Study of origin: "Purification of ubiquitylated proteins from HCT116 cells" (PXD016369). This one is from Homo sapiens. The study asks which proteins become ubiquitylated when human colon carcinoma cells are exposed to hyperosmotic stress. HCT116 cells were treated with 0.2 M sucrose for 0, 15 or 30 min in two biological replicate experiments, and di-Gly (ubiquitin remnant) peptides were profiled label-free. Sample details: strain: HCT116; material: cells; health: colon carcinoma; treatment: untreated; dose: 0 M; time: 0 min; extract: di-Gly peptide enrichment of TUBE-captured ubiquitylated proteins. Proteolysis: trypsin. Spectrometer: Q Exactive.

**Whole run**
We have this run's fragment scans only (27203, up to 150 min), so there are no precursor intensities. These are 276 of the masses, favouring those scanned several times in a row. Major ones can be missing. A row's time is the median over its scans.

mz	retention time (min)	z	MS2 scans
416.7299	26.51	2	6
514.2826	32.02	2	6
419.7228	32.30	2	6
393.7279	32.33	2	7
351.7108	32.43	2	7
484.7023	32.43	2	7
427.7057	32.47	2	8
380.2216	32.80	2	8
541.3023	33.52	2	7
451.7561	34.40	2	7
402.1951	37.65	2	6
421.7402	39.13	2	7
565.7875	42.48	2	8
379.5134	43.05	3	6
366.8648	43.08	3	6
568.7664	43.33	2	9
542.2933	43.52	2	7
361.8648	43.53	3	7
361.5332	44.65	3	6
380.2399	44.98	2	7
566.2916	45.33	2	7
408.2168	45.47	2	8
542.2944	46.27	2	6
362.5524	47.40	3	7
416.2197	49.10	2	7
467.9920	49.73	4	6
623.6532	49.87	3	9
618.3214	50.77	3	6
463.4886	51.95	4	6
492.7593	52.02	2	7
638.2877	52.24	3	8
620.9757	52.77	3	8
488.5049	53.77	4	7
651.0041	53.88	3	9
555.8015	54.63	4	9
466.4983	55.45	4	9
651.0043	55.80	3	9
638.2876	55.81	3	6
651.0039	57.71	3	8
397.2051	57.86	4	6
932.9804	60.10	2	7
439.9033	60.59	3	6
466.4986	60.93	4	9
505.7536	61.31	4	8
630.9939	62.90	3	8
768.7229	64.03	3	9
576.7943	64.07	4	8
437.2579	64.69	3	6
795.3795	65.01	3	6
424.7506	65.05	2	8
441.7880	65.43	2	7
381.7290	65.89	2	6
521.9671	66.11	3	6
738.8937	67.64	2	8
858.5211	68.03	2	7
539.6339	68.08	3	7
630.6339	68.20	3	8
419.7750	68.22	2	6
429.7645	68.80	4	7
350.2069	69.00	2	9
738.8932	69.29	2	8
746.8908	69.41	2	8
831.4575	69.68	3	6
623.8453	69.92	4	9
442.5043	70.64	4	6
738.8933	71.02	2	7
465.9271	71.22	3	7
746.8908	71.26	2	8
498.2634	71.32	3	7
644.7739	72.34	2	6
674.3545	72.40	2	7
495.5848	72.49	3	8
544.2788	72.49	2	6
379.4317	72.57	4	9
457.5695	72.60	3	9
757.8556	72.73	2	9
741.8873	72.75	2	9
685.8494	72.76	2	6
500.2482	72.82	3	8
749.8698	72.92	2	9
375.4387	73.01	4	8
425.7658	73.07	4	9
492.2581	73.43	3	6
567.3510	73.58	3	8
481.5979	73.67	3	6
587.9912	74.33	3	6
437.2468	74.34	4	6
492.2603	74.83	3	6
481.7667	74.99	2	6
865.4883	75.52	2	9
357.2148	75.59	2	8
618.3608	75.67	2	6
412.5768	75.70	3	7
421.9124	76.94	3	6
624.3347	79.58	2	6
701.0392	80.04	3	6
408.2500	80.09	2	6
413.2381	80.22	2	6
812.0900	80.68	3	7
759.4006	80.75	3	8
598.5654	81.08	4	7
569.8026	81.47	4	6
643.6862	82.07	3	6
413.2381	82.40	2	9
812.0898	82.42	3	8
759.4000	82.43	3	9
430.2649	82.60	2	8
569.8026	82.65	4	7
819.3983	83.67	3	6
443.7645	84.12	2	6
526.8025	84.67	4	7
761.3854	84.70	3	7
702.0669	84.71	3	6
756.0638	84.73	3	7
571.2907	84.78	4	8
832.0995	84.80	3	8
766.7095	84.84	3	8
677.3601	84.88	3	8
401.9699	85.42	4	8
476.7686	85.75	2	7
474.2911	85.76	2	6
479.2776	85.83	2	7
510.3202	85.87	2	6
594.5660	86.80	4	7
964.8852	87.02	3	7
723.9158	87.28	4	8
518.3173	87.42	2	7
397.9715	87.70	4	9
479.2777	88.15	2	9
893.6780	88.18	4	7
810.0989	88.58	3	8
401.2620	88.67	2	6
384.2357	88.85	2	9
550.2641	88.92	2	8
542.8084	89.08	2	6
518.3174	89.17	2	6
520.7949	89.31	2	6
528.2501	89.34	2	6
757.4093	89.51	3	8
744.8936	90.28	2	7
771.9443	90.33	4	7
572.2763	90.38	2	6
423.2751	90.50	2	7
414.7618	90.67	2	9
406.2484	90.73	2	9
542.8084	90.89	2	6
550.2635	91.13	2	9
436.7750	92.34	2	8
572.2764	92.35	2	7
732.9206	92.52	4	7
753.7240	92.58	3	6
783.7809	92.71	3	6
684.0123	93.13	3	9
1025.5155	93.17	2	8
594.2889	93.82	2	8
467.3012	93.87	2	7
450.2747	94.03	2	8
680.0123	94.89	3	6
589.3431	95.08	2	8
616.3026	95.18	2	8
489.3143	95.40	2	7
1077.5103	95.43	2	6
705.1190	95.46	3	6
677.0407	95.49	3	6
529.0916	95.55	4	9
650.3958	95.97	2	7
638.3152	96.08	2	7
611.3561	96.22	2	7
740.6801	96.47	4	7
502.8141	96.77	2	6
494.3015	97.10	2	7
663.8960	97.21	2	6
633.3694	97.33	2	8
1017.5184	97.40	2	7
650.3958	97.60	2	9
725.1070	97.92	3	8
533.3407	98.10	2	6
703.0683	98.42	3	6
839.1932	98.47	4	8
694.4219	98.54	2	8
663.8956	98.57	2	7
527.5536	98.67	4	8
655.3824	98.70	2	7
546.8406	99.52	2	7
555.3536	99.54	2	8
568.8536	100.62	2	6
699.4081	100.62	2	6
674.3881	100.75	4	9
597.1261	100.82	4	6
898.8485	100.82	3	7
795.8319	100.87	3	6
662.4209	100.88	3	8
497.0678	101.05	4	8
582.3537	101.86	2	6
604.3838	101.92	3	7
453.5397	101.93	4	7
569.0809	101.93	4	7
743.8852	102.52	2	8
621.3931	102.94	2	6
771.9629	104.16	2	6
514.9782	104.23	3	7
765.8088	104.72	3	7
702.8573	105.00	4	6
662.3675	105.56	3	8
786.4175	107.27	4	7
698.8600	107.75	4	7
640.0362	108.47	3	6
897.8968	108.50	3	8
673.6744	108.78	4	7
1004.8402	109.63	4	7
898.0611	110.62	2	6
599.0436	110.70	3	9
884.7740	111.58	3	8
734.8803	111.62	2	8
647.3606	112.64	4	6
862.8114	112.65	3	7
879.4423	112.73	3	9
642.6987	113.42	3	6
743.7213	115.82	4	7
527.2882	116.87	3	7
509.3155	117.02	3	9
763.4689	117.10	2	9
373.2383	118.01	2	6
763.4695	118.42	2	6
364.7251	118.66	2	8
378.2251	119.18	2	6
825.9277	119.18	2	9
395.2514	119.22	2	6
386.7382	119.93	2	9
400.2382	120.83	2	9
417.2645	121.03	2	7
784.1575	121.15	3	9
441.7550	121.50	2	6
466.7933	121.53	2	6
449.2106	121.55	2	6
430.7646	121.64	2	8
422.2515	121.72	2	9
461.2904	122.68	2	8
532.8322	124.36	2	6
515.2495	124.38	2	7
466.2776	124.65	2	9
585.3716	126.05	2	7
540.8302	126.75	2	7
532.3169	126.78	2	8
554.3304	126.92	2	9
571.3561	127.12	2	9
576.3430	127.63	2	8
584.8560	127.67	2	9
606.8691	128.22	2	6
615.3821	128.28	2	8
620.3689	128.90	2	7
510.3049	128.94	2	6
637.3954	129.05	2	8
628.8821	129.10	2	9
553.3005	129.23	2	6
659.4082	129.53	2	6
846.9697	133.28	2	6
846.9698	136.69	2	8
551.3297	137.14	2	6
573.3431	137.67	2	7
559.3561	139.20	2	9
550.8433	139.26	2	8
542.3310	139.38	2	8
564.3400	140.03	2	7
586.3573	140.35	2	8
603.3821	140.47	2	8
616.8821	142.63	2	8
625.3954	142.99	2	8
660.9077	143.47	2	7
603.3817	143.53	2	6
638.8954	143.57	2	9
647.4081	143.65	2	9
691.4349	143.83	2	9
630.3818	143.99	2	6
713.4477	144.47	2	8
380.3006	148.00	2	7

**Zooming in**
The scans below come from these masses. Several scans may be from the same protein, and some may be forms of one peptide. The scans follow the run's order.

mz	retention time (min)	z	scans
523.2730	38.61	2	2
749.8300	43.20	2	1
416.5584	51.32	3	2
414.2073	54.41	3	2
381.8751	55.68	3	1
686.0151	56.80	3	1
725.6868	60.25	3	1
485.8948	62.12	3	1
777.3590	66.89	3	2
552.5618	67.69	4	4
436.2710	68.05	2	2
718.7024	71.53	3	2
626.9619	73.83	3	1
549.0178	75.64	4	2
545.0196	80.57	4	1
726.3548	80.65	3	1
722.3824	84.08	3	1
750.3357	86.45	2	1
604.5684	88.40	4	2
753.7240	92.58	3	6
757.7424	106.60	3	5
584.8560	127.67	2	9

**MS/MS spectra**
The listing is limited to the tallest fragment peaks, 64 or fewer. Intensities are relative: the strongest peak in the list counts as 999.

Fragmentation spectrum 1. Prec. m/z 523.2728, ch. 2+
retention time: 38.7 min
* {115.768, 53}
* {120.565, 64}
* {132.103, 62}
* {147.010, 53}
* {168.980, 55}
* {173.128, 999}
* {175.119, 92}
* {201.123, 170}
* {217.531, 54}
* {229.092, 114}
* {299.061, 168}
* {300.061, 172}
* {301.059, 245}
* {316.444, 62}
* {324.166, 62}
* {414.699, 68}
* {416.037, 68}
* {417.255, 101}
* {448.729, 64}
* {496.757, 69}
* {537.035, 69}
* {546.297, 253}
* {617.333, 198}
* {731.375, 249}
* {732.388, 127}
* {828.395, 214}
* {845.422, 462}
Proposed sequence: SINNAEK(+114.04)R - very high
What each peak is:
* {115.768, 53} <?>
* {120.565, 64} <?>
* {132.103, 62} <?>
* {147.010, 53} <?>
* {168.980, 55} <?>
* {173.128, 999} <a(2)>
* {175.119, 92} <y(1)>
* {201.123, 170} <b(2)>
* {217.531, 54} <?>
* {229.092, 114} <internal-NN>
* {299.061, 168} <?>
* {300.061, 172} <?>
* {301.059, 245} <?>
* {316.444, 62} <?>
* {324.166, 62} <?>
* {414.699, 68} <y(6)-NH3^2>
* {416.037, 68} <?>
* {417.255, 101} <y(2)>
* {448.729, 64} <?>
* {496.757, 69} <?>
* {537.035, 69} <?>
* {546.297, 253} <y(3)>
* {617.333, 198} <y(4)>
* {731.375, 249} <y(5)>
* {732.388, 127} <?>
* {828.395, 214} <y(6)-NH3>
* {845.422, 462} <y(6)>

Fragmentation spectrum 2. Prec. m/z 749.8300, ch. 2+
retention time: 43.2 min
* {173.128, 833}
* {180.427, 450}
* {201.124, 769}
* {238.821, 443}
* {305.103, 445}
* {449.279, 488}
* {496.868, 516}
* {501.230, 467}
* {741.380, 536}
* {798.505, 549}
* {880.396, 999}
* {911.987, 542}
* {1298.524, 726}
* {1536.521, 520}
Proposed sequence: SLSDSESDDSK(+114.04)SK - low; alternatively SLSDSESDDSKSK(+114.04) - very low
What each peak is (first sequence):
* {173.128, 833} <a(2)>
* {180.427, 450} <?>
* {201.124, 769} <b(2)>
* {238.821, 443} <?>
* {305.103, 445} <?>
* {449.279, 488} <?>
* {496.868, 516} <?>
* {501.230, 467} <?>
* {741.380, 536} <?>
* {798.505, 549} <?>
* {880.396, 999} <y(7)>
* {911.987, 542} <?>
* {1298.524, 726} <y(11)>
* {1536.521, 520} <?>

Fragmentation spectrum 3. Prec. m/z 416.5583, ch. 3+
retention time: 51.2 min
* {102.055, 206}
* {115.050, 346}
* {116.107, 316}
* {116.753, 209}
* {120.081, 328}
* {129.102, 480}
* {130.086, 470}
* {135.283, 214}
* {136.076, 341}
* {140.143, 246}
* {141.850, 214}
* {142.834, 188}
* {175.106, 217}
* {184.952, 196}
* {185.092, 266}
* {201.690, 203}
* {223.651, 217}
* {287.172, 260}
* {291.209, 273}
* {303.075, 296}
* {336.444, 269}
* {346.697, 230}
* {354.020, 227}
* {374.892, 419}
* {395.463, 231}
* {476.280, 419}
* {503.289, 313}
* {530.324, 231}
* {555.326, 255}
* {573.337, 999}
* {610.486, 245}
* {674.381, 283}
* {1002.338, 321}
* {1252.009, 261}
Proposed sequence: TTEK(+114.04)TPSLTR - high
What each peak is:
* {102.055, 206} <immonium E>
* {115.050, 346} <?>
* {116.107, 316} <?>
* {116.753, 209} <?>
* {120.081, 328} <?>
* {129.102, 480} <?>
* {130.086, 470} <?>
* {135.283, 214} <?>
* {136.076, 341} <?>
* {140.143, 246} <?>
* {141.850, 214} <?>
* {142.834, 188} <?>
* {175.106, 217} <a(2)>
* {184.952, 196} <?>
* {185.092, 266} <b(2)-H2O>
* {201.690, 203} <?>
* {223.651, 217} <?>
* {287.172, 260} <y(5)^2>
* {291.209, 273} <?>
* {303.075, 296} <?>
* {336.444, 269} <?>
* {346.697, 230} <?>
* {354.020, 227} <?>
* {374.892, 419} <?>
* {395.463, 231} <?>
* {476.280, 419} <y(4)>
* {503.289, 313} <?>
* {530.324, 231} <?>
* {555.326, 255} <y(5)-H2O>
* {573.337, 999} <y(5)>
* {610.486, 245} <?>
* {674.381, 283} <y(6)>
* {1002.338, 321} <?>
* {1252.009, 261} <?>

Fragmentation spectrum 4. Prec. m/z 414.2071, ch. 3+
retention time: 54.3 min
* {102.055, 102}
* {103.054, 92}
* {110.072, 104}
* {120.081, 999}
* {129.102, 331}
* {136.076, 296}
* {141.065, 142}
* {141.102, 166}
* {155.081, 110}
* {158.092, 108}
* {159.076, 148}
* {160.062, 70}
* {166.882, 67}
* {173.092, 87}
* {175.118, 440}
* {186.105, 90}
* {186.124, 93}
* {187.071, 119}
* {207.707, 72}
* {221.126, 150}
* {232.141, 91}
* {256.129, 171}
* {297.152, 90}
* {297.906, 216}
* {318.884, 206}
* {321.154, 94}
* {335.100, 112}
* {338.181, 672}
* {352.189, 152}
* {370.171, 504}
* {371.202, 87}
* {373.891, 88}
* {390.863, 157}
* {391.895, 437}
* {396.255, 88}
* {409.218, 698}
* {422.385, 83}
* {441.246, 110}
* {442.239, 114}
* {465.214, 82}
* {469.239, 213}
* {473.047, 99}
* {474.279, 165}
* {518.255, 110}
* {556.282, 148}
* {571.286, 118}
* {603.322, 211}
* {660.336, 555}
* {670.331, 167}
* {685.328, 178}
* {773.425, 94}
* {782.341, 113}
Proposed sequence: K(+114.04)QAENFAYR - very high
What each peak is:
* {102.055, 102} <immonium E>
* {103.054, 92} <?>
* {110.072, 104} <?>
* {120.081, 999} <immonium F>
* {129.102, 331} <?>
* {136.076, 296} <immonium Y>
* {141.065, 142} <?>
* {141.102, 166} <?>
* {155.081, 110} <?>
* {158.092, 108} <y(1)-NH3>
* {159.076, 148} <?>
* {160.062, 70} <?>
* {166.882, 67} <?>
* {173.092, 87} <?>
* {175.118, 440} <y(1)>
* {186.105, 90} <b(2)^2>
* {186.124, 93} <?>
* {187.071, 119} <?>
* {207.707, 72} <?>
* {221.126, 150} <?>
* {232.141, 91} <?>
* {256.129, 171} <?>
* {297.152, 90} <?>
* {297.906, 216} <?>
* {318.884, 206} <?>
* {321.154, 94} <y(2)-NH3>
* {335.100, 112} <?>
* {338.181, 672} <y(2)>
* {352.189, 152} <?>
* {370.171, 504} <?>
* {371.202, 87} <b(2)>
* {373.891, 88} <?>
* {390.863, 157} <?>
* {391.895, 437} <?>
* {396.255, 88} <?>
* {409.218, 698} <y(3)>
* {422.385, 83} <?>
* {441.246, 110} <?>
* {442.239, 114} <b(3)>
* {465.214, 82} <?>
* {469.239, 213} <?>
* {473.047, 99} <?>
* {474.279, 165} <?>
* {518.255, 110} <?>
* {556.282, 148} <y(4)>
* {571.286, 118} <b(4)>
* {603.322, 211} <?>
* {660.336, 555} <?>
* {670.331, 167} <y(5)>
* {685.328, 178} <b(5)>
* {773.425, 94} <?>
* {782.341, 113} <y(6)-NH3>

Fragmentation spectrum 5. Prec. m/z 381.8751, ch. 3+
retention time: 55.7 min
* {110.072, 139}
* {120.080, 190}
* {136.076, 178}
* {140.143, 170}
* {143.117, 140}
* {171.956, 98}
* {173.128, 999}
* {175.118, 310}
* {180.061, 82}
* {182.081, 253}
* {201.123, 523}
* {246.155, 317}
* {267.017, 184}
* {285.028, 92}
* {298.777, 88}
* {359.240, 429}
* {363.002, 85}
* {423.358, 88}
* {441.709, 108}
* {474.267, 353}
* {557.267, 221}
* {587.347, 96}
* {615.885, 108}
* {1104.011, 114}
Proposed sequence: K(+114.04)QADLDLAR - very high
What each peak is:
* {110.072, 139} <?>
* {120.080, 190} <?>
* {136.076, 178} <?>
* {140.143, 170} <?>
* {143.117, 140} <?>
* {171.956, 98} <?>
* {173.128, 999} <?>
* {175.118, 310} <y(1)>
* {180.061, 82} <?>
* {182.081, 253} <?>
* {201.123, 523} <?>
* {246.155, 317} <y(2)>
* {267.017, 184} <?>
* {285.028, 92} <?>
* {298.777, 88} <?>
* {359.240, 429} <y(3)>
* {363.002, 85} <?>
* {423.358, 88} <?>
* {441.709, 108} <?>
* {474.267, 353} <y(4)>
* {557.267, 221} <b(4)>
* {587.347, 96} <y(5)>
* {615.885, 108} <?>
* {1104.011, 114} <?>

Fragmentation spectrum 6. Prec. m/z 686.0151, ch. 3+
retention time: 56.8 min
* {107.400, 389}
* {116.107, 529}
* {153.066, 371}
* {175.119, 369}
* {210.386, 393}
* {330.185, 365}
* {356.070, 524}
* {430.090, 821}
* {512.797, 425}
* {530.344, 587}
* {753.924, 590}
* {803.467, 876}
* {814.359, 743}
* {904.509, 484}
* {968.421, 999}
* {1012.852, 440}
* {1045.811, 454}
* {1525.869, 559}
Proposed sequence: KPQEEDSPGPSTSSVLK(+114.04)R - high
What each peak is:
* {107.400, 389} <?>
* {116.107, 529} <?>
* {153.066, 371} <?>
* {175.119, 369} <y(1)>
* {210.386, 393} <?>
* {330.185, 365} <?>
* {356.070, 524} <?>
* {430.090, 821} <?>
* {512.797, 425} <?>
* {530.344, 587} <y(3)>
* {753.924, 590} <?>
* {803.467, 876} <y(6)>
* {814.359, 743} <b(7)>
* {904.509, 484} <y(7)>
* {968.421, 999} <b(9)>
* {1012.852, 440} <?>
* {1045.811, 454} <?>
* {1525.869, 559} <?>

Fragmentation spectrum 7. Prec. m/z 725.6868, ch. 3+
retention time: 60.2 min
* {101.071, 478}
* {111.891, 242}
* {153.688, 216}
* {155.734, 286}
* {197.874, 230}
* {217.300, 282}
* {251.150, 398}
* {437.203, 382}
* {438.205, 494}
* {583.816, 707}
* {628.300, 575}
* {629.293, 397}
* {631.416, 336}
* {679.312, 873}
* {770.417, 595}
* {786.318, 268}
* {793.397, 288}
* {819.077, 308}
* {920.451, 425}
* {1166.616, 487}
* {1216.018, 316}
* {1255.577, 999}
Proposed sequence: IHNAENIQPGEQK(+114.04)YEYK - very low; alternatively IHNAENIQPGEQKYEYK(+114.04) - very low
What each peak is (first sequence):
* {101.071, 478} <immonium Q>
* {111.891, 242} <?>
* {153.688, 216} <?>
* {155.734, 286} <?>
* {197.874, 230} <?>
* {217.300, 282} <?>
* {251.150, 398} <b(2)>
* {437.203, 382} <?>
* {438.205, 494} <?>
* {583.816, 707} <?>
* {628.300, 575} <y(9)^2>
* {629.293, 397} <?>
* {631.416, 336} <?>
* {679.312, 873} <b(6)>
* {770.417, 595} <?>
* {786.318, 268} <?>
* {793.397, 288} <?>
* {819.077, 308} <?>
* {920.451, 425} <b(8)>
* {1166.616, 487} <?>
* {1216.018, 316} <?>
* {1255.577, 999} <y(9)>

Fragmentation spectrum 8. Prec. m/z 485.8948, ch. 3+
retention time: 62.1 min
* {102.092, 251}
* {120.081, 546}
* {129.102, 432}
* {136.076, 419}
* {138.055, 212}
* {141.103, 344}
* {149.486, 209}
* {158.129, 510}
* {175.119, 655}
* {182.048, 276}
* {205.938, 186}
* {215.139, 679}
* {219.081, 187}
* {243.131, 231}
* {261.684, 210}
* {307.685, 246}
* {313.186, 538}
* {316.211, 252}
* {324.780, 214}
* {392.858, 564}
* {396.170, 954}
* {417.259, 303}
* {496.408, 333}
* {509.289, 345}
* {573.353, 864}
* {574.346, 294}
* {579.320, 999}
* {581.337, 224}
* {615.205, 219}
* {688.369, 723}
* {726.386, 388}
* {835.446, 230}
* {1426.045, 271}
Proposed sequence: LEAM(+15.99)C(+57.02)FDGVK(+114.04)R - very high
What each peak is:
* {102.092, 251} <?>
* {120.081, 546} <immonium F>
* {129.102, 432} <?>
* {136.076, 419} <?>
* {138.055, 212} <?>
* {141.103, 344} <?>
* {149.486, 209} <?>
* {158.129, 510} <?>
* {175.119, 655} <y(1)>
* {182.048, 276} <?>
* {205.938, 186} <?>
* {215.139, 679} <a(2)>
* {219.081, 187} <?>
* {243.131, 231} <b(2)>
* {261.684, 210} <?>
* {307.685, 246} <?>
* {313.186, 538} <?>
* {316.211, 252} <?>
* {324.780, 214} <?>
* {392.858, 564} <?>
* {396.170, 954} <?>
* {417.259, 303} <y(2)>
* {496.408, 333} <?>
* {509.289, 345} <?>
* {573.353, 864} <y(4)>
* {574.346, 294} <?>
* {579.320, 999} <?>
* {581.337, 224} <?>
* {615.205, 219} <?>
* {688.369, 723} <y(5)>
* {726.386, 388} <?>
* {835.446, 230} <y(6)>
* {1426.045, 271} <?>

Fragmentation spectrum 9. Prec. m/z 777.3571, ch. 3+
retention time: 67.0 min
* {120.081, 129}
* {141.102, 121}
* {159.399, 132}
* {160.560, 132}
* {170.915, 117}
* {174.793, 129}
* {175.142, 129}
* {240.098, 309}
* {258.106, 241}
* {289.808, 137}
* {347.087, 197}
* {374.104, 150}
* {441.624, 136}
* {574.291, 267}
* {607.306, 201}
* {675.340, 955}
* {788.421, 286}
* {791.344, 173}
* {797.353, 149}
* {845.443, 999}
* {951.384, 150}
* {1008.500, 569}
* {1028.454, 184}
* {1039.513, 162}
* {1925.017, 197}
Proposed sequence: EQFYHSC(+57.02)K(+114.04)QYGITGENVR - high
What each peak is:
* {120.081, 129} <immonium F>
* {141.102, 121} <?>
* {159.399, 132} <?>
* {160.560, 132} <?>
* {170.915, 117} <?>
* {174.793, 129} <?>
* {175.142, 129} <?>
* {240.098, 309} <b(2)-H2O>
* {258.106, 241} <b(2)>
* {289.808, 137} <?>
* {347.087, 197} <?>
* {374.104, 150} <?>
* {441.624, 136} <?>
* {574.291, 267} <y(5)>
* {607.306, 201} <?>
* {675.340, 955} <y(6)>
* {788.421, 286} <y(7)>
* {791.344, 173} <?>
* {797.353, 149} <?>
* {845.443, 999} <y(8)>
* {951.384, 150} <?>
* {1008.500, 569} <y(9)>
* {1028.454, 184} <y(16)-NH3^2>
* {1039.513, 162} <?>
* {1925.017, 197} <?>

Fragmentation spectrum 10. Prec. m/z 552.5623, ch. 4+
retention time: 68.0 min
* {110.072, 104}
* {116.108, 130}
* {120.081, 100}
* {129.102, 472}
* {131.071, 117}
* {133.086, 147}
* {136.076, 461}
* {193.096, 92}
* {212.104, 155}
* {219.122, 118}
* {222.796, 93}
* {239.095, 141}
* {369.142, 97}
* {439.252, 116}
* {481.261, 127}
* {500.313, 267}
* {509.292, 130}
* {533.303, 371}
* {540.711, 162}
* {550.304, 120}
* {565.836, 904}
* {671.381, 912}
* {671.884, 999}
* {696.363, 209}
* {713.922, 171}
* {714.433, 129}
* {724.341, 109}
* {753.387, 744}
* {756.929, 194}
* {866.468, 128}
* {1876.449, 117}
Proposed sequence: KIRMEAHAKFAVLWHLTR - low
What each peak is:
* {110.072, 104} <immonium H>
* {116.108, 130} <?>
* {120.081, 100} <immonium F>
* {129.102, 472} <?>
* {131.071, 117} <?>
* {133.086, 147} <?>
* {136.076, 461} <?>
* {193.096, 92} <?>
* {212.104, 155} <?>
* {219.122, 118} <?>
* {222.796, 93} <?>
* {239.095, 141} <?>
* {369.142, 97} <?>
* {439.252, 116} <?>
* {481.261, 127} <?>
* {500.313, 267} <?>
* {509.292, 130} <y(4)-NH3>
* {533.303, 371} <b(9)^2>
* {540.711, 162} <?>
* {550.304, 120} <?>
* {565.836, 904} <?>
* {671.381, 912} <y(11)^2>
* {671.884, 999} <y(11)^2 iso1>
* {696.363, 209} <?>
* {713.922, 171} <?>
* {714.433, 129} <?>
* {724.341, 109} <?>
* {753.387, 744} <?>
* {756.929, 194} <?>
* {866.468, 128} <b(7)>
* {1876.449, 117} <?>

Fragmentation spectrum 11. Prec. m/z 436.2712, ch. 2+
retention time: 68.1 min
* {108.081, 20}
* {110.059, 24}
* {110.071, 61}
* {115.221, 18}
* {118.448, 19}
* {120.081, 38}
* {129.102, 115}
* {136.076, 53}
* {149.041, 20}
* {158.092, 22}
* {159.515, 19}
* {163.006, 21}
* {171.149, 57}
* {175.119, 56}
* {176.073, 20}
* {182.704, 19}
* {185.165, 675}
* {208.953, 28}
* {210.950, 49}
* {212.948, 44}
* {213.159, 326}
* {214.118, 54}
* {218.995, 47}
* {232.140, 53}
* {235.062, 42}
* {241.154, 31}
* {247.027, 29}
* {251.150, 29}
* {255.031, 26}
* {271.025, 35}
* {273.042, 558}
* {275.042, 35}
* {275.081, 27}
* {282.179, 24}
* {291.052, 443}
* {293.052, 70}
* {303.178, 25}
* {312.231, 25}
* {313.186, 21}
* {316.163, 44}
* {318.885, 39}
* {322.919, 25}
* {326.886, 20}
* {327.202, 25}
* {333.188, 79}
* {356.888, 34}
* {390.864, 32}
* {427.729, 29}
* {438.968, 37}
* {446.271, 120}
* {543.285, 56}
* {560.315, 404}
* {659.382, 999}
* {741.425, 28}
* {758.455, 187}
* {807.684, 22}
Proposed sequence: IVVNLTGR - very high
What each peak is:
* {108.081, 20} <?>
* {110.059, 24} <?>
* {110.071, 61} <?>
* {115.221, 18} <?>
* {118.448, 19} <?>
* {120.081, 38} <?>
* {129.102, 115} <?>
* {136.076, 53} <?>
* {149.041, 20} <?>
* {158.092, 22} <y(1)-NH3>
* {159.515, 19} <?>
* {163.006, 21} <?>
* {171.149, 57} <?>
* {175.119, 56} <y(1)>
* {176.073, 20} <?>
* {182.704, 19} <?>
* {185.165, 675} <a(2)>
* {208.953, 28} <?>
* {210.950, 49} <?>
* {212.948, 44} <?>
* {213.159, 326} <b(2)>
* {214.118, 54} <internal-VN>
* {218.995, 47} <?>
* {232.140, 53} <y(2)>
* {235.062, 42} <?>
* {241.154, 31} <?>
* {247.027, 29} <?>
* {251.150, 29} <?>
* {255.031, 26} <?>
* {271.025, 35} <?>
* {273.042, 558} <?>
* {275.042, 35} <?>
* {275.081, 27} <?>
* {282.179, 24} <?>
* {291.052, 443} <?>
* {293.052, 70} <?>
* {303.178, 25} <?>
* {312.231, 25} <b(3)>
* {313.186, 21} <internal-VVN>
* {316.163, 44} <y(3)-NH3>
* {318.885, 39} <?>
* {322.919, 25} <?>
* {326.886, 20} <?>
* {327.202, 25} <internal-VNL>
* {333.188, 79} <y(3)>
* {356.888, 34} <?>
* {390.864, 32} <?>
* {427.729, 29} <?>
* {438.968, 37} <?>
* {446.271, 120} <y(4)>
* {543.285, 56} <y(5)-NH3>
* {560.315, 404} <y(5)>
* {659.382, 999} <y(6)>
* {741.425, 28} <y(7)-NH3>
* {758.455, 187} <y(7)>
* {807.684, 22} <?>

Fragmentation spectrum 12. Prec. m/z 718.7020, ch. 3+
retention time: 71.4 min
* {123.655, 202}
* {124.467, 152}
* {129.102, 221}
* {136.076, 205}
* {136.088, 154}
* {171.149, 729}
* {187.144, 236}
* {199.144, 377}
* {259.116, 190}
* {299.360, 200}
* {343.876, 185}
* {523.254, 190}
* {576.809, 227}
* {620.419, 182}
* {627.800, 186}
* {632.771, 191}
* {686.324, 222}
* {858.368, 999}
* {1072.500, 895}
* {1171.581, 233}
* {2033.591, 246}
Proposed sequence: VVATK(+114.04)QGNAVTLGDYYQGR - high
What each peak is:
* {123.655, 202} <?>
* {124.467, 152} <?>
* {129.102, 221} <?>
* {136.076, 205} <immonium Y>
* {136.088, 154} <?>
* {171.149, 729} <a(2)>
* {187.144, 236} <?>
* {199.144, 377} <b(2)>
* {259.116, 190} <?>
* {299.360, 200} <?>
* {343.876, 185} <?>
* {523.254, 190} <y(4)>
* {576.809, 227} <?>
* {620.419, 182} <?>
* {627.800, 186} <?>
* {632.771, 191} <?>
* {686.324, 222} <y(5)>
* {858.368, 999} <y(7)>
* {1072.500, 895} <y(9)>
* {1171.581, 233} <y(10)>
* {2033.591, 246} <?>

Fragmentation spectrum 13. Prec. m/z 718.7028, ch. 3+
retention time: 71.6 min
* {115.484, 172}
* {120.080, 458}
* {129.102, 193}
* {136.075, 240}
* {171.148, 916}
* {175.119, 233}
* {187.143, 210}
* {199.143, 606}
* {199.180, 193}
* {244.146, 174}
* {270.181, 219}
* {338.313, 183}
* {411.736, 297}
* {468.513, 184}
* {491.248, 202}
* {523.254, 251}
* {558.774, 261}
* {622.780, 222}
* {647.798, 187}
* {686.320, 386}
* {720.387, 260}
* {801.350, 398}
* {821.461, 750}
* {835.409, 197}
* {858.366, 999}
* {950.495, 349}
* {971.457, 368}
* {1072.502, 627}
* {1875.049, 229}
Same precursor as scan 12 and at about the same time. Shared peaks include that scan's b(2), y(4), y(5), y(7) and y(9).
Proposed sequence: VVATK(+114.04)QGNAVTLGDYYQGR - very high
What each peak is:
* {115.484, 172} <?>
* {120.080, 458} <?>
* {129.102, 193} <?>
* {136.075, 240} <immonium Y>
* {171.148, 916} <a(2)>
* {175.119, 233} <y(1)>
* {187.143, 210} <?>
* {199.143, 606} <b(2)>
* {199.180, 193} <?>
* {244.146, 174} <?>
* {270.181, 219} <b(3)>
* {338.313, 183} <?>
* {411.736, 297} <?>
* {468.513, 184} <?>
* {491.248, 202} <?>
* {523.254, 251} <y(4)>
* {558.774, 261} <?>
* {622.780, 222} <?>
* {647.798, 187} <?>
* {686.320, 386} <y(5)>
* {720.387, 260} <?>
* {801.350, 398} <y(6)>
* {821.461, 750} <?>
* {835.409, 197} <?>
* {858.366, 999} <y(7)>
* {950.495, 349} <?>
* {971.457, 368} <y(8)>
* {1072.502, 627} <y(9)>
* {1875.049, 229} <?>

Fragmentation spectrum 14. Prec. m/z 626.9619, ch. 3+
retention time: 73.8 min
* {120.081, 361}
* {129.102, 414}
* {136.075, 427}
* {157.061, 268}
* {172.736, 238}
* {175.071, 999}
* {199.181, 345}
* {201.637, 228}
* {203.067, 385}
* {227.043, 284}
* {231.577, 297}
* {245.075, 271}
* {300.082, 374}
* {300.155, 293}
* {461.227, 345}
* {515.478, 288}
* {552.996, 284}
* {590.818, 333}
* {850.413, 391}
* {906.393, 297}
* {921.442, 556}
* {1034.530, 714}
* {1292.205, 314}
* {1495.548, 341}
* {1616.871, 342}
Proposed sequence: DSDEADLVLAK(+114.04)EANM(+15.99)K - high
What each peak is:
* {120.081, 361} <?>
* {129.102, 414} <y(1)-H2O>
* {136.075, 427} <?>
* {157.061, 268} <?>
* {172.736, 238} <?>
* {175.071, 999} <a(2)>
* {199.181, 345} <?>
* {201.637, 228} <?>
* {203.067, 385} <b(2)>
* {227.043, 284} <?>
* {231.577, 297} <?>
* {245.075, 271} <internal-DE>
* {300.082, 374} <b(3)-H2O>
* {300.155, 293} <internal-ADL>
* {461.227, 345} <y(7)^2>
* {515.478, 288} <?>
* {552.996, 284} <?>
* {590.818, 333} <?>
* {850.413, 391} <y(6)>
* {906.393, 297} <?>
* {921.442, 556} <y(7)>
* {1034.530, 714} <y(8)>
* {1292.205, 314} <?>
* {1495.548, 341} <?>
* {1616.871, 342} <?>

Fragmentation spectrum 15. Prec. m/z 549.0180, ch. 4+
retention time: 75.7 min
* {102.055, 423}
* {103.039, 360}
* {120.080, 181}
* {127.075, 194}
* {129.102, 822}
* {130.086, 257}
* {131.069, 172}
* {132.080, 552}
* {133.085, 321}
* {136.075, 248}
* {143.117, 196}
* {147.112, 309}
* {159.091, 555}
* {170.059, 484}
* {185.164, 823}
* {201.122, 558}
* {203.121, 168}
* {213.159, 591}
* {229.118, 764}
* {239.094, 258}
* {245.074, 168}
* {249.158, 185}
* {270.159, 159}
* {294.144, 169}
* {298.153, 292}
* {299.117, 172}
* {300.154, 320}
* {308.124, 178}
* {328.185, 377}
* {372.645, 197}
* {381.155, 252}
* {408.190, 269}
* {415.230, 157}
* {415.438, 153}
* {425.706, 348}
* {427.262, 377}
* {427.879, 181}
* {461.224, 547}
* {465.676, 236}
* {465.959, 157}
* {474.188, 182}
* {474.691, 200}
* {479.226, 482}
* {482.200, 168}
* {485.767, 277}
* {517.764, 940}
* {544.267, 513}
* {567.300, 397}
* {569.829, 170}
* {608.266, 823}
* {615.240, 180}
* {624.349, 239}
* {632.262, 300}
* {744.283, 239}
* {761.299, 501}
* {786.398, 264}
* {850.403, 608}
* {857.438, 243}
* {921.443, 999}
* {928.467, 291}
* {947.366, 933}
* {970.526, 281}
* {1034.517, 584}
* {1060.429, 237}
Compared with scan 14, the neutral mass is about 314.18 Da heavier. Shared peaks include scan 14's y(6), y(7), y(7)^2 and y(8).
Proposed sequence: WKDSDEADLVLAK(+114.04)EANM(+15.99)K - very high
What each peak is:
* {102.055, 423} <immonium E>
* {103.039, 360} <?>
* {120.080, 181} <?>
* {127.075, 194} <?>
* {129.102, 822} <y(1)-H2O>
* {130.086, 257} <y(1)-NH3>
* {131.069, 172} <?>
* {132.080, 552} <?>
* {133.085, 321} <?>
* {136.075, 248} <?>
* {143.117, 196} <?>
* {147.112, 309} <y(1)>
* {159.091, 555} <immonium W>
* {170.059, 484} <?>
* {185.164, 823} <internal-LV-CO>
* {201.122, 558} <internal-DL-CO>
* {203.121, 168} <?>
* {213.159, 591} <internal-LV>
* {229.118, 764} <internal-DL>
* {239.094, 258} <?>
* {245.074, 168} <internal-DE>
* {249.158, 185} <?>
* {270.159, 159} <?>
* {294.144, 169} <y(2)>
* {298.153, 292} <b(2)-NH3>
* {299.117, 172} <?>
* {300.154, 320} <internal-ADL>
* {308.124, 178} <b(5)-NH3^2>
* {328.185, 377} <internal-DLV>
* {372.645, 197} <b(6)-NH3^2>
* {381.155, 252} <b(6)^2>
* {408.190, 269} <y(3)>
* {415.230, 157} <y(4)-CH4SO>
* {415.438, 153} <?>
* {425.706, 348} <y(6)^2>
* {427.262, 377} <internal-LAK(+114.04)>
* {427.879, 181} <?>
* {461.224, 547} <y(7)^2>
* {465.676, 236} <b(8)-NH3^2>
* {465.959, 157} <?>
* {474.188, 182} <b(8)^2>
* {474.691, 200} <b(8)^2 iso1>
* {479.226, 482} <y(4)>
* {482.200, 168} <?>
* {485.767, 277} <y(8)-CH4SO^2>
* {517.764, 940} <y(8)^2>
* {544.267, 513} <y(5)-CH4SO>
* {567.300, 397} <y(9)^2>
* {569.829, 170} <?>
* {608.266, 823} <y(5)>
* {615.240, 180} <b(5)-NH3>
* {624.349, 239} <?>
* {632.262, 300} <b(5)>
* {744.283, 239} <b(6)-NH3>
* {761.299, 501} <b(6)>
* {786.398, 264} <?>
* {850.403, 608} <y(6)>
* {857.438, 243} <y(7)-CH4SO>
* {921.443, 999} <y(7)>
* {928.467, 291} <?>
* {947.366, 933} <b(8)>
* {970.526, 281} <y(8)-CH4SO>
* {1034.517, 584} <y(8)>
* {1060.429, 237} <?>

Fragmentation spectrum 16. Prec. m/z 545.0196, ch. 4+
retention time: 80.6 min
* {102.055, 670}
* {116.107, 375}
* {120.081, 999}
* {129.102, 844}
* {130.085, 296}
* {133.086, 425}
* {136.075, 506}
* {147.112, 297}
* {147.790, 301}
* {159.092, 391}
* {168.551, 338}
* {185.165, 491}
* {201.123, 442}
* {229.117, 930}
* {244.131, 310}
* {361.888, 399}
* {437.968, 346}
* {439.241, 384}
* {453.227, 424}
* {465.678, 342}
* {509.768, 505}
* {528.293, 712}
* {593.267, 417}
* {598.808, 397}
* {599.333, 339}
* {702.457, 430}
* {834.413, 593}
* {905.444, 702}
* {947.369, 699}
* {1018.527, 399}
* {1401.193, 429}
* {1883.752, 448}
Compared with scan 15, the neutral mass is about 15.99 Da lighter. Shared peaks include that scan's b(8) and y(1). Moved by the same mass, divided by the ion's charge: that scan's y(6) to 834.413, y(7) to 905.444, y(7)^2 to 453.227, y(8) to 1018.527, y(8)^2 to 509.768.
Proposed sequence: WKDSDEADLVLAK(+114.04)EANMK - high
What each peak is:
* {102.055, 670} <immonium E>
* {116.107, 375} <?>
* {120.081, 999} <?>
* {129.102, 844} <y(1)-H2O>
* {130.085, 296} <y(1)-NH3>
* {133.086, 425} <?>
* {136.075, 506} <?>
* {147.112, 297} <y(1)>
* {147.790, 301} <?>
* {159.092, 391} <immonium W>
* {168.551, 338} <?>
* {185.165, 491} <?>
* {201.123, 442} <?>
* {229.117, 930} <?>
* {244.131, 310} <?>
* {361.888, 399} <?>
* {437.968, 346} <?>
* {439.241, 384} <?>
* {453.227, 424} <y(7)^2>
* {465.678, 342} <b(8)-NH3^2>
* {509.768, 505} <y(8)^2>
* {528.293, 712} <?>
* {593.267, 417} <?>
* {598.808, 397} <?>
* {599.333, 339} <?>
* {702.457, 430} <?>
* {834.413, 593} <y(6)>
* {905.444, 702} <y(7)>
* {947.369, 699} <b(8)>
* {1018.527, 399} <y(8)>
* {1401.193, 429} <?>
* {1883.752, 448} <?>

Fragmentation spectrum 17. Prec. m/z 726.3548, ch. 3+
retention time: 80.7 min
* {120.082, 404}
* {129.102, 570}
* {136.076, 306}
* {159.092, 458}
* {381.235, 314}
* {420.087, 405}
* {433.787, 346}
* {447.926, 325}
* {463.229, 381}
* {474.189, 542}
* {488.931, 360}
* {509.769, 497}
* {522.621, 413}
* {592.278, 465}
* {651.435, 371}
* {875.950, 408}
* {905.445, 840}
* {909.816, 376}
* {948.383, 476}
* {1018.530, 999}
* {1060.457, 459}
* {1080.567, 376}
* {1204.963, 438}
Same neutral mass as scan 16, in a different charge state and at about the same time. Shared peaks include scan 16's y(7), y(8) and y(8)^2.
Proposed sequence: WKDSDEADLVLAK(+114.04)EANMK - high
What each peak is:
* {120.082, 404} <?>
* {129.102, 570} <y(1)-H2O>
* {136.076, 306} <?>
* {159.092, 458} <immonium W>
* {381.235, 314} <?>
* {420.087, 405} <?>
* {433.787, 346} <?>
* {447.926, 325} <?>
* {463.229, 381} <y(4)>
* {474.189, 542} <b(8)^2>
* {488.931, 360} <?>
* {509.769, 497} <y(8)^2>
* {522.621, 413} <?>
* {592.278, 465} <y(5)>
* {651.435, 371} <?>
* {875.950, 408} <?>
* {905.445, 840} <y(7)>
* {909.816, 376} <?>
* {948.383, 476} <?>
* {1018.530, 999} <y(8)>
* {1060.457, 459} <b(9)>
* {1080.567, 376} <?>
* {1204.963, 438} <?>

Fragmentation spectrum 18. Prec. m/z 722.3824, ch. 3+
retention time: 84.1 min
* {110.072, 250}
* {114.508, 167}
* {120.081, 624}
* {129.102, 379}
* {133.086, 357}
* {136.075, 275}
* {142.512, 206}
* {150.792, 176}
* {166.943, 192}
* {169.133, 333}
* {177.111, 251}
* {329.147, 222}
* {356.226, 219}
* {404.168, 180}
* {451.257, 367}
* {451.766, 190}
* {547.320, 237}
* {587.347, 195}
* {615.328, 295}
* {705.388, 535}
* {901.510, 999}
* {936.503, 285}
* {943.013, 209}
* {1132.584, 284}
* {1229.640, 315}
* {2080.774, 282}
Proposed sequence: LK(+114.04)TFANFPSGSPVSASTLAR - high
What each peak is:
* {110.072, 250} <?>
* {114.508, 167} <?>
* {120.081, 624} <immonium F>
* {129.102, 379} <?>
* {133.086, 357} <?>
* {136.075, 275} <?>
* {142.512, 206} <?>
* {150.792, 176} <?>
* {166.943, 192} <?>
* {169.133, 333} <?>
* {177.111, 251} <?>
* {329.147, 222} <internal-PSGS>
* {356.226, 219} <b(2)>
* {404.168, 180} <?>
* {451.257, 367} <y(9)^2>
* {451.766, 190} <?>
* {547.320, 237} <y(5)>
* {587.347, 195} <?>
* {615.328, 295} <y(13)^2>
* {705.388, 535} <y(7)>
* {901.510, 999} <y(9)>
* {936.503, 285} <b(7)>
* {943.013, 209} <?>
* {1132.584, 284} <y(12)>
* {1229.640, 315} <y(13)>
* {2080.774, 282} <?>

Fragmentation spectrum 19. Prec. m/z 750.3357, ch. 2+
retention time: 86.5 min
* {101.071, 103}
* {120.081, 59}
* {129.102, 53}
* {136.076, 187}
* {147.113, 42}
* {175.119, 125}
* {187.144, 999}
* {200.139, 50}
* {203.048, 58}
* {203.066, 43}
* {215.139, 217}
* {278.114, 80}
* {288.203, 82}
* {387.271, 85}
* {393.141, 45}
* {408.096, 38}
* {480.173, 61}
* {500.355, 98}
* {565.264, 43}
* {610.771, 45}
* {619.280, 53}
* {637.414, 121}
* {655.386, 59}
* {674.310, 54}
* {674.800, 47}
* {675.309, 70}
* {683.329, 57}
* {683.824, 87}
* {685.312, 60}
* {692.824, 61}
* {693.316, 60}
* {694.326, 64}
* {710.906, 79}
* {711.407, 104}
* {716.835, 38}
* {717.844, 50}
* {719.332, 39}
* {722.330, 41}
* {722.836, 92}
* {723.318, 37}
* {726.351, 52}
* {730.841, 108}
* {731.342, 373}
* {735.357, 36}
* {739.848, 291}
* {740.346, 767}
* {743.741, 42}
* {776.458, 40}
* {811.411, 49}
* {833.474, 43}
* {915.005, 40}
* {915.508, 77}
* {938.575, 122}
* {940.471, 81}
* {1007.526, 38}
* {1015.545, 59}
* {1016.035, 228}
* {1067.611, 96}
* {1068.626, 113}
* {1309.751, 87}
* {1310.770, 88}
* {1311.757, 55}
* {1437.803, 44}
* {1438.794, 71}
Proposed sequence: (+42.01)-C(+57.02)DK(+114.04)EFM(+15.99)WALK - high
What each peak is:
* {101.071, 103} <?>
* {120.081, 59} <immonium F>
* {129.102, 53} <y(1)-H2O>
* {136.076, 187} <?>
* {147.113, 42} <y(1)>
* {175.119, 125} <?>
* {187.144, 999} <?>
* {200.139, 50} <?>
* {203.048, 58} <b(1)>
* {203.066, 43} <?>
* {215.139, 217} <?>
* {278.114, 80} <?>
* {288.203, 82} <?>
* {387.271, 85} <?>
* {393.141, 45} <?>
* {408.096, 38} <?>
* {480.173, 61} <?>
* {500.355, 98} <?>
* {565.264, 43} <?>
* {610.771, 45} <?>
* {619.280, 53} <?>
* {637.414, 121} <?>
* {655.386, 59} <?>
* {674.310, 54} <?>
* {674.800, 47} <?>
* {675.309, 70} <?>
* {683.329, 57} <?>
* {683.824, 87} <?>
* {685.312, 60} <?>
* {692.824, 61} <?>
* {693.316, 60} <?>
* {694.326, 64} <?>
* {710.906, 79} <?>
* {711.407, 104} <?>
* {716.835, 38} <?>
* {717.844, 50} <?>
* {719.332, 39} <?>
* {722.330, 41} <?>
* {722.836, 92} <?>
* {723.318, 37} <?>
* {726.351, 52} <?>
* {730.841, 108} <?>
* {731.342, 373} <?>
* {735.357, 36} <?>
* {739.848, 291} <?>
* {740.346, 767} <?>
* {743.741, 42} <?>
* {776.458, 40} <?>
* {811.411, 49} <y(6)>
* {833.474, 43} <?>
* {915.005, 40} <?>
* {915.508, 77} <?>
* {938.575, 122} <?>
* {940.471, 81} <y(7)>
* {1007.526, 38} <?>
* {1015.545, 59} <?>
* {1016.035, 228} <?>
* {1067.611, 96} <?>
* {1068.626, 113} <?>
* {1309.751, 87} <?>
* {1310.770, 88} <?>
* {1311.757, 55} <?>
* {1437.803, 44} <?>
* {1438.794, 71} <?>

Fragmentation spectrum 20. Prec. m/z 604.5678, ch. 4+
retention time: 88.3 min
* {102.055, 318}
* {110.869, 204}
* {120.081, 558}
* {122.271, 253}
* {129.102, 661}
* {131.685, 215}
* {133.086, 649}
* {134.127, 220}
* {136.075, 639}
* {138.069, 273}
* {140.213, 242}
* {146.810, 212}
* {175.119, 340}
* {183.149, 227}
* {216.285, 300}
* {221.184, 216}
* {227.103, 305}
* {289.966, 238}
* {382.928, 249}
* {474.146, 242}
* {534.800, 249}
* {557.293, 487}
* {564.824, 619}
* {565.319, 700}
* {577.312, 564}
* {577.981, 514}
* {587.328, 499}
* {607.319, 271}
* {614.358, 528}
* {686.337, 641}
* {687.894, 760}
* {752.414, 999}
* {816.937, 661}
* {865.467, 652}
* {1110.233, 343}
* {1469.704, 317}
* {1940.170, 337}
Proposed sequence: KVEEAEPEEFVVEK(+114.04)VLDRR - high
What each peak is:
* {102.055, 318} <immonium E>
* {110.869, 204} <?>
* {120.081, 558} <immonium F>
* {122.271, 253} <?>
* {129.102, 661} <?>
* {131.685, 215} <?>
* {133.086, 649} <?>
* {134.127, 220} <?>
* {136.075, 639} <?>
* {138.069, 273} <?>
* {140.213, 242} <?>
* {146.810, 212} <?>
* {175.119, 340} <y(1)>
* {183.149, 227} <?>
* {216.285, 300} <?>
* {221.184, 216} <?>
* {227.103, 305} <internal-EP>
* {289.966, 238} <?>
* {382.928, 249} <?>
* {474.146, 242} <?>
* {534.800, 249} <?>
* {557.293, 487} <b(5)>
* {564.824, 619} <y(8)^2>
* {565.319, 700} <?>
* {577.312, 564} <y(13)^3>
* {577.981, 514} <?>
* {587.328, 499} <?>
* {607.319, 271} <?>
* {614.358, 528} <y(9)^2>
* {686.337, 641} <b(6)>
* {687.894, 760} <y(10)^2>
* {752.414, 999} <y(11)^2>
* {816.937, 661} <y(12)^2>
* {865.467, 652} <y(13)^2>
* {1110.233, 343} <?>
* {1469.704, 317} <?>
* {1940.170, 337} <?>

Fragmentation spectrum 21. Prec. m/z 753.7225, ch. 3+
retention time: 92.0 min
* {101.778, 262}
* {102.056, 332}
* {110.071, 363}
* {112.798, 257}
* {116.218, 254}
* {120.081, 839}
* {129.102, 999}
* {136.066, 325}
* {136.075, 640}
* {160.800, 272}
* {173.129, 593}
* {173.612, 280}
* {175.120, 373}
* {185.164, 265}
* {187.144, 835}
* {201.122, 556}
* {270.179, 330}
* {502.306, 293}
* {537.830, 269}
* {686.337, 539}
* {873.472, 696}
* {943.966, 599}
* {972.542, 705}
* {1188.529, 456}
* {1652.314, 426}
Proposed sequence: KVEEAEPEEFVVEK(+114.04)VLDR - high
What each peak is:
* {101.778, 262} <?>
* {102.056, 332} <immonium E>
* {110.071, 363} <?>
* {112.798, 257} <?>
* {116.218, 254} <?>
* {120.081, 839} <immonium F>
* {129.102, 999} <?>
* {136.066, 325} <?>
* {136.075, 640} <?>
* {160.800, 272} <?>
* {173.129, 593} <?>
* {173.612, 280} <?>
* {175.120, 373} <y(1)>
* {185.164, 265} <?>
* {187.144, 835} <?>
* {201.122, 556} <?>
* {270.179, 330} <?>
* {502.306, 293} <y(4)>
* {537.830, 269} <?>
* {686.337, 539} <b(6)>
* {873.472, 696} <y(6)>
* {943.966, 599} <?>
* {972.542, 705} <y(7)>
* {1188.529, 456} <b(10)>
* {1652.314, 426} <?>

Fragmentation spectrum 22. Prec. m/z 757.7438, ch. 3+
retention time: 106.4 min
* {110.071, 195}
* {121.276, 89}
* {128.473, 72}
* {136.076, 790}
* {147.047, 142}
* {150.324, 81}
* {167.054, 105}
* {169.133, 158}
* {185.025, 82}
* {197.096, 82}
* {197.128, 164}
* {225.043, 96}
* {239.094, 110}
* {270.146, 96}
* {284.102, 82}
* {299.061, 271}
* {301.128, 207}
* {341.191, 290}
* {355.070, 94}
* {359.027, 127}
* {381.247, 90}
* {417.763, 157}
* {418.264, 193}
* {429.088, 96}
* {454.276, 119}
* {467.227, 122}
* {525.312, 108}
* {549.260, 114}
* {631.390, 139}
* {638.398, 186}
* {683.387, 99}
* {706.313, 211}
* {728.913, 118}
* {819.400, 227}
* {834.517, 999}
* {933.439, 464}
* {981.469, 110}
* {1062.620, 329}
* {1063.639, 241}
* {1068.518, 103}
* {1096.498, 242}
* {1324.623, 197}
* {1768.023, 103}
Proposed sequence: YHYELLNYIDLPVLAIHGK - very high
What each peak is:
* {110.071, 195} <immonium H>
* {121.276, 89} <?>
* {128.473, 72} <?>
* {136.076, 790} <immonium Y>
* {147.047, 142} <?>
* {150.324, 81} <?>
* {167.054, 105} <?>
* {169.133, 158} <internal-PV-CO>
* {185.025, 82} <?>
* {197.096, 82} <?>
* {197.128, 164} <internal-PV>
* {225.043, 96} <?>
* {239.094, 110} <?>
* {270.146, 96} <?>
* {284.102, 82} <?>
* {299.061, 271} <?>
* {301.128, 207} <b(2)>
* {341.191, 290} <y(3)>
* {355.070, 94} <?>
* {359.027, 127} <?>
* {381.247, 90} <internal-PVLA>
* {417.763, 157} <y(8)^2>
* {418.264, 193} <?>
* {429.088, 96} <?>
* {454.276, 119} <y(4)>
* {467.227, 122} <b(7)^2>
* {525.312, 108} <y(5)>
* {549.260, 114} <?>
* {631.390, 139} <internal-PVLAIH>
* {638.398, 186} <y(6)>
* {683.387, 99} <?>
* {706.313, 211} <b(5)>
* {728.913, 118} <?>
* {819.400, 227} <b(6)>
* {834.517, 999} <y(8)>
* {933.439, 464} <b(7)>
* {981.469, 110} <?>
* {1062.620, 329} <y(10)>
* {1063.639, 241} <?>
* {1068.518, 103} <a(8)>
* {1096.498, 242} <b(8)>
* {1324.623, 197} <b(10)>
* {1768.023, 103} <?>

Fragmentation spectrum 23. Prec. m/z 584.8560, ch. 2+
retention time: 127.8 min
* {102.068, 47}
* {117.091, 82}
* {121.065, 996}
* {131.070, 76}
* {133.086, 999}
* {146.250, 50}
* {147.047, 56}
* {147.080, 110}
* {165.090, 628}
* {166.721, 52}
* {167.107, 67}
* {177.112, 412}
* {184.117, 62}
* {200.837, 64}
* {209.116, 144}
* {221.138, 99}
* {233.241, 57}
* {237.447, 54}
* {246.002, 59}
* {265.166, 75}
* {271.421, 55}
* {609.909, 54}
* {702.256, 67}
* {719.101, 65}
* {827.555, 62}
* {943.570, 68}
Proposed sequence: unassigned

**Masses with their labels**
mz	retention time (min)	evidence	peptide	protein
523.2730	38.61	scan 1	SINNAEK(+114.04)R	RPS15A
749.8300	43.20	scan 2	SLSDSESDDSK(+114.04)SK (uncertain)	CBX3, if the peptide is right
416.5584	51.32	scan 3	TTEK(+114.04)TPSLTR	XIAP
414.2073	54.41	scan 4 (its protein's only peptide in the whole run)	K(+114.04)QAENFAYR	SIAH2 (or a close relative) (rests on one peptide)
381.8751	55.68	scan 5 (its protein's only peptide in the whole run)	K(+114.04)QADLDLAR	SREBF2 (or a close relative) (rests on one peptide)
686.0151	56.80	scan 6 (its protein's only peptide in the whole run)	KPQEEDSPGPSTSSVLK(+114.04)R	SELENOS (rests on one peptide)
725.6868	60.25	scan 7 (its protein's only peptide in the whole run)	IHNAENIQPGEQK(+114.04)YEYK (only a guess)	EIF4G1, if the peptide is right (rests on one peptide)
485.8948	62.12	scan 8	LEAM(+15.99)C(+57.02)FDGVK(+114.04)R	EIF1AX
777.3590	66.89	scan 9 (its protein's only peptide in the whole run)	EQFYHSC(+57.02)K(+114.04)QYGITGENVR	CDK5RAP3 (rests on one peptide)
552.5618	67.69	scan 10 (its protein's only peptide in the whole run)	KIRMEAHAKFAVLWHLTR (only a guess)	DOP1A, if the peptide is right (rests on one peptide)
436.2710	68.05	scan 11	IVVNLTGR	RPS15A
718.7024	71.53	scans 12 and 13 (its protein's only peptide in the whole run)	VVATK(+114.04)QGNAVTLGDYYQGR	LSR (rests on one peptide)
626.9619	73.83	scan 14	DSDEADLVLAK(+114.04)EANM(+15.99)K	CBX3
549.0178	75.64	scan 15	WKDSDEADLVLAK(+114.04)EANM(+15.99)K	CBX3
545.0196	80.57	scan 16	WKDSDEADLVLAK(+114.04)EANMK	CBX3
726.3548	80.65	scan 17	WKDSDEADLVLAK(+114.04)EANMK	CBX3
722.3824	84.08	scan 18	LK(+114.04)TFANFPSGSPVSASTLAR	XIAP
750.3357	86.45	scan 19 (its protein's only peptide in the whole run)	(+42.01)-C(+57.02)DK(+114.04)EFM(+15.99)WALK	MTPN (rests on one peptide)
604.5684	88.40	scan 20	KVEEAEPEEFVVEK(+114.04)VLDRR	CBX3
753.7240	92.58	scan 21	KVEEAEPEEFVVEK(+114.04)VLDR	CBX3
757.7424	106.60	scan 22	YHYELLNYIDLPVLAIHGK	DDX18
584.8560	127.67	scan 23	probably a PEG-type polymer or detergent, in a series with steps of C2H4O	-

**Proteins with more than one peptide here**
- Scans 1 and 11: 2 peptides of Small ribosomal subunit protein uS8 (RPS15A, P62244). These scans cover residues 13-20 and 61-68 of its 130 residues.
- Scans 3 and 18: 2 peptides of E3 ubiquitin-protein ligase XIAP (XIAP, P98170). These scans cover residues 30-49 and 355-364 of its 497 residues.
- Scans 14, 15, 16, 17, 20 and 21: 4 peptides of Chromobox protein homolog 3 (CBX3, Q13185). These scans cover residues 21-39 and 142-159 of its 183 residues. Scan 2 may belong here too.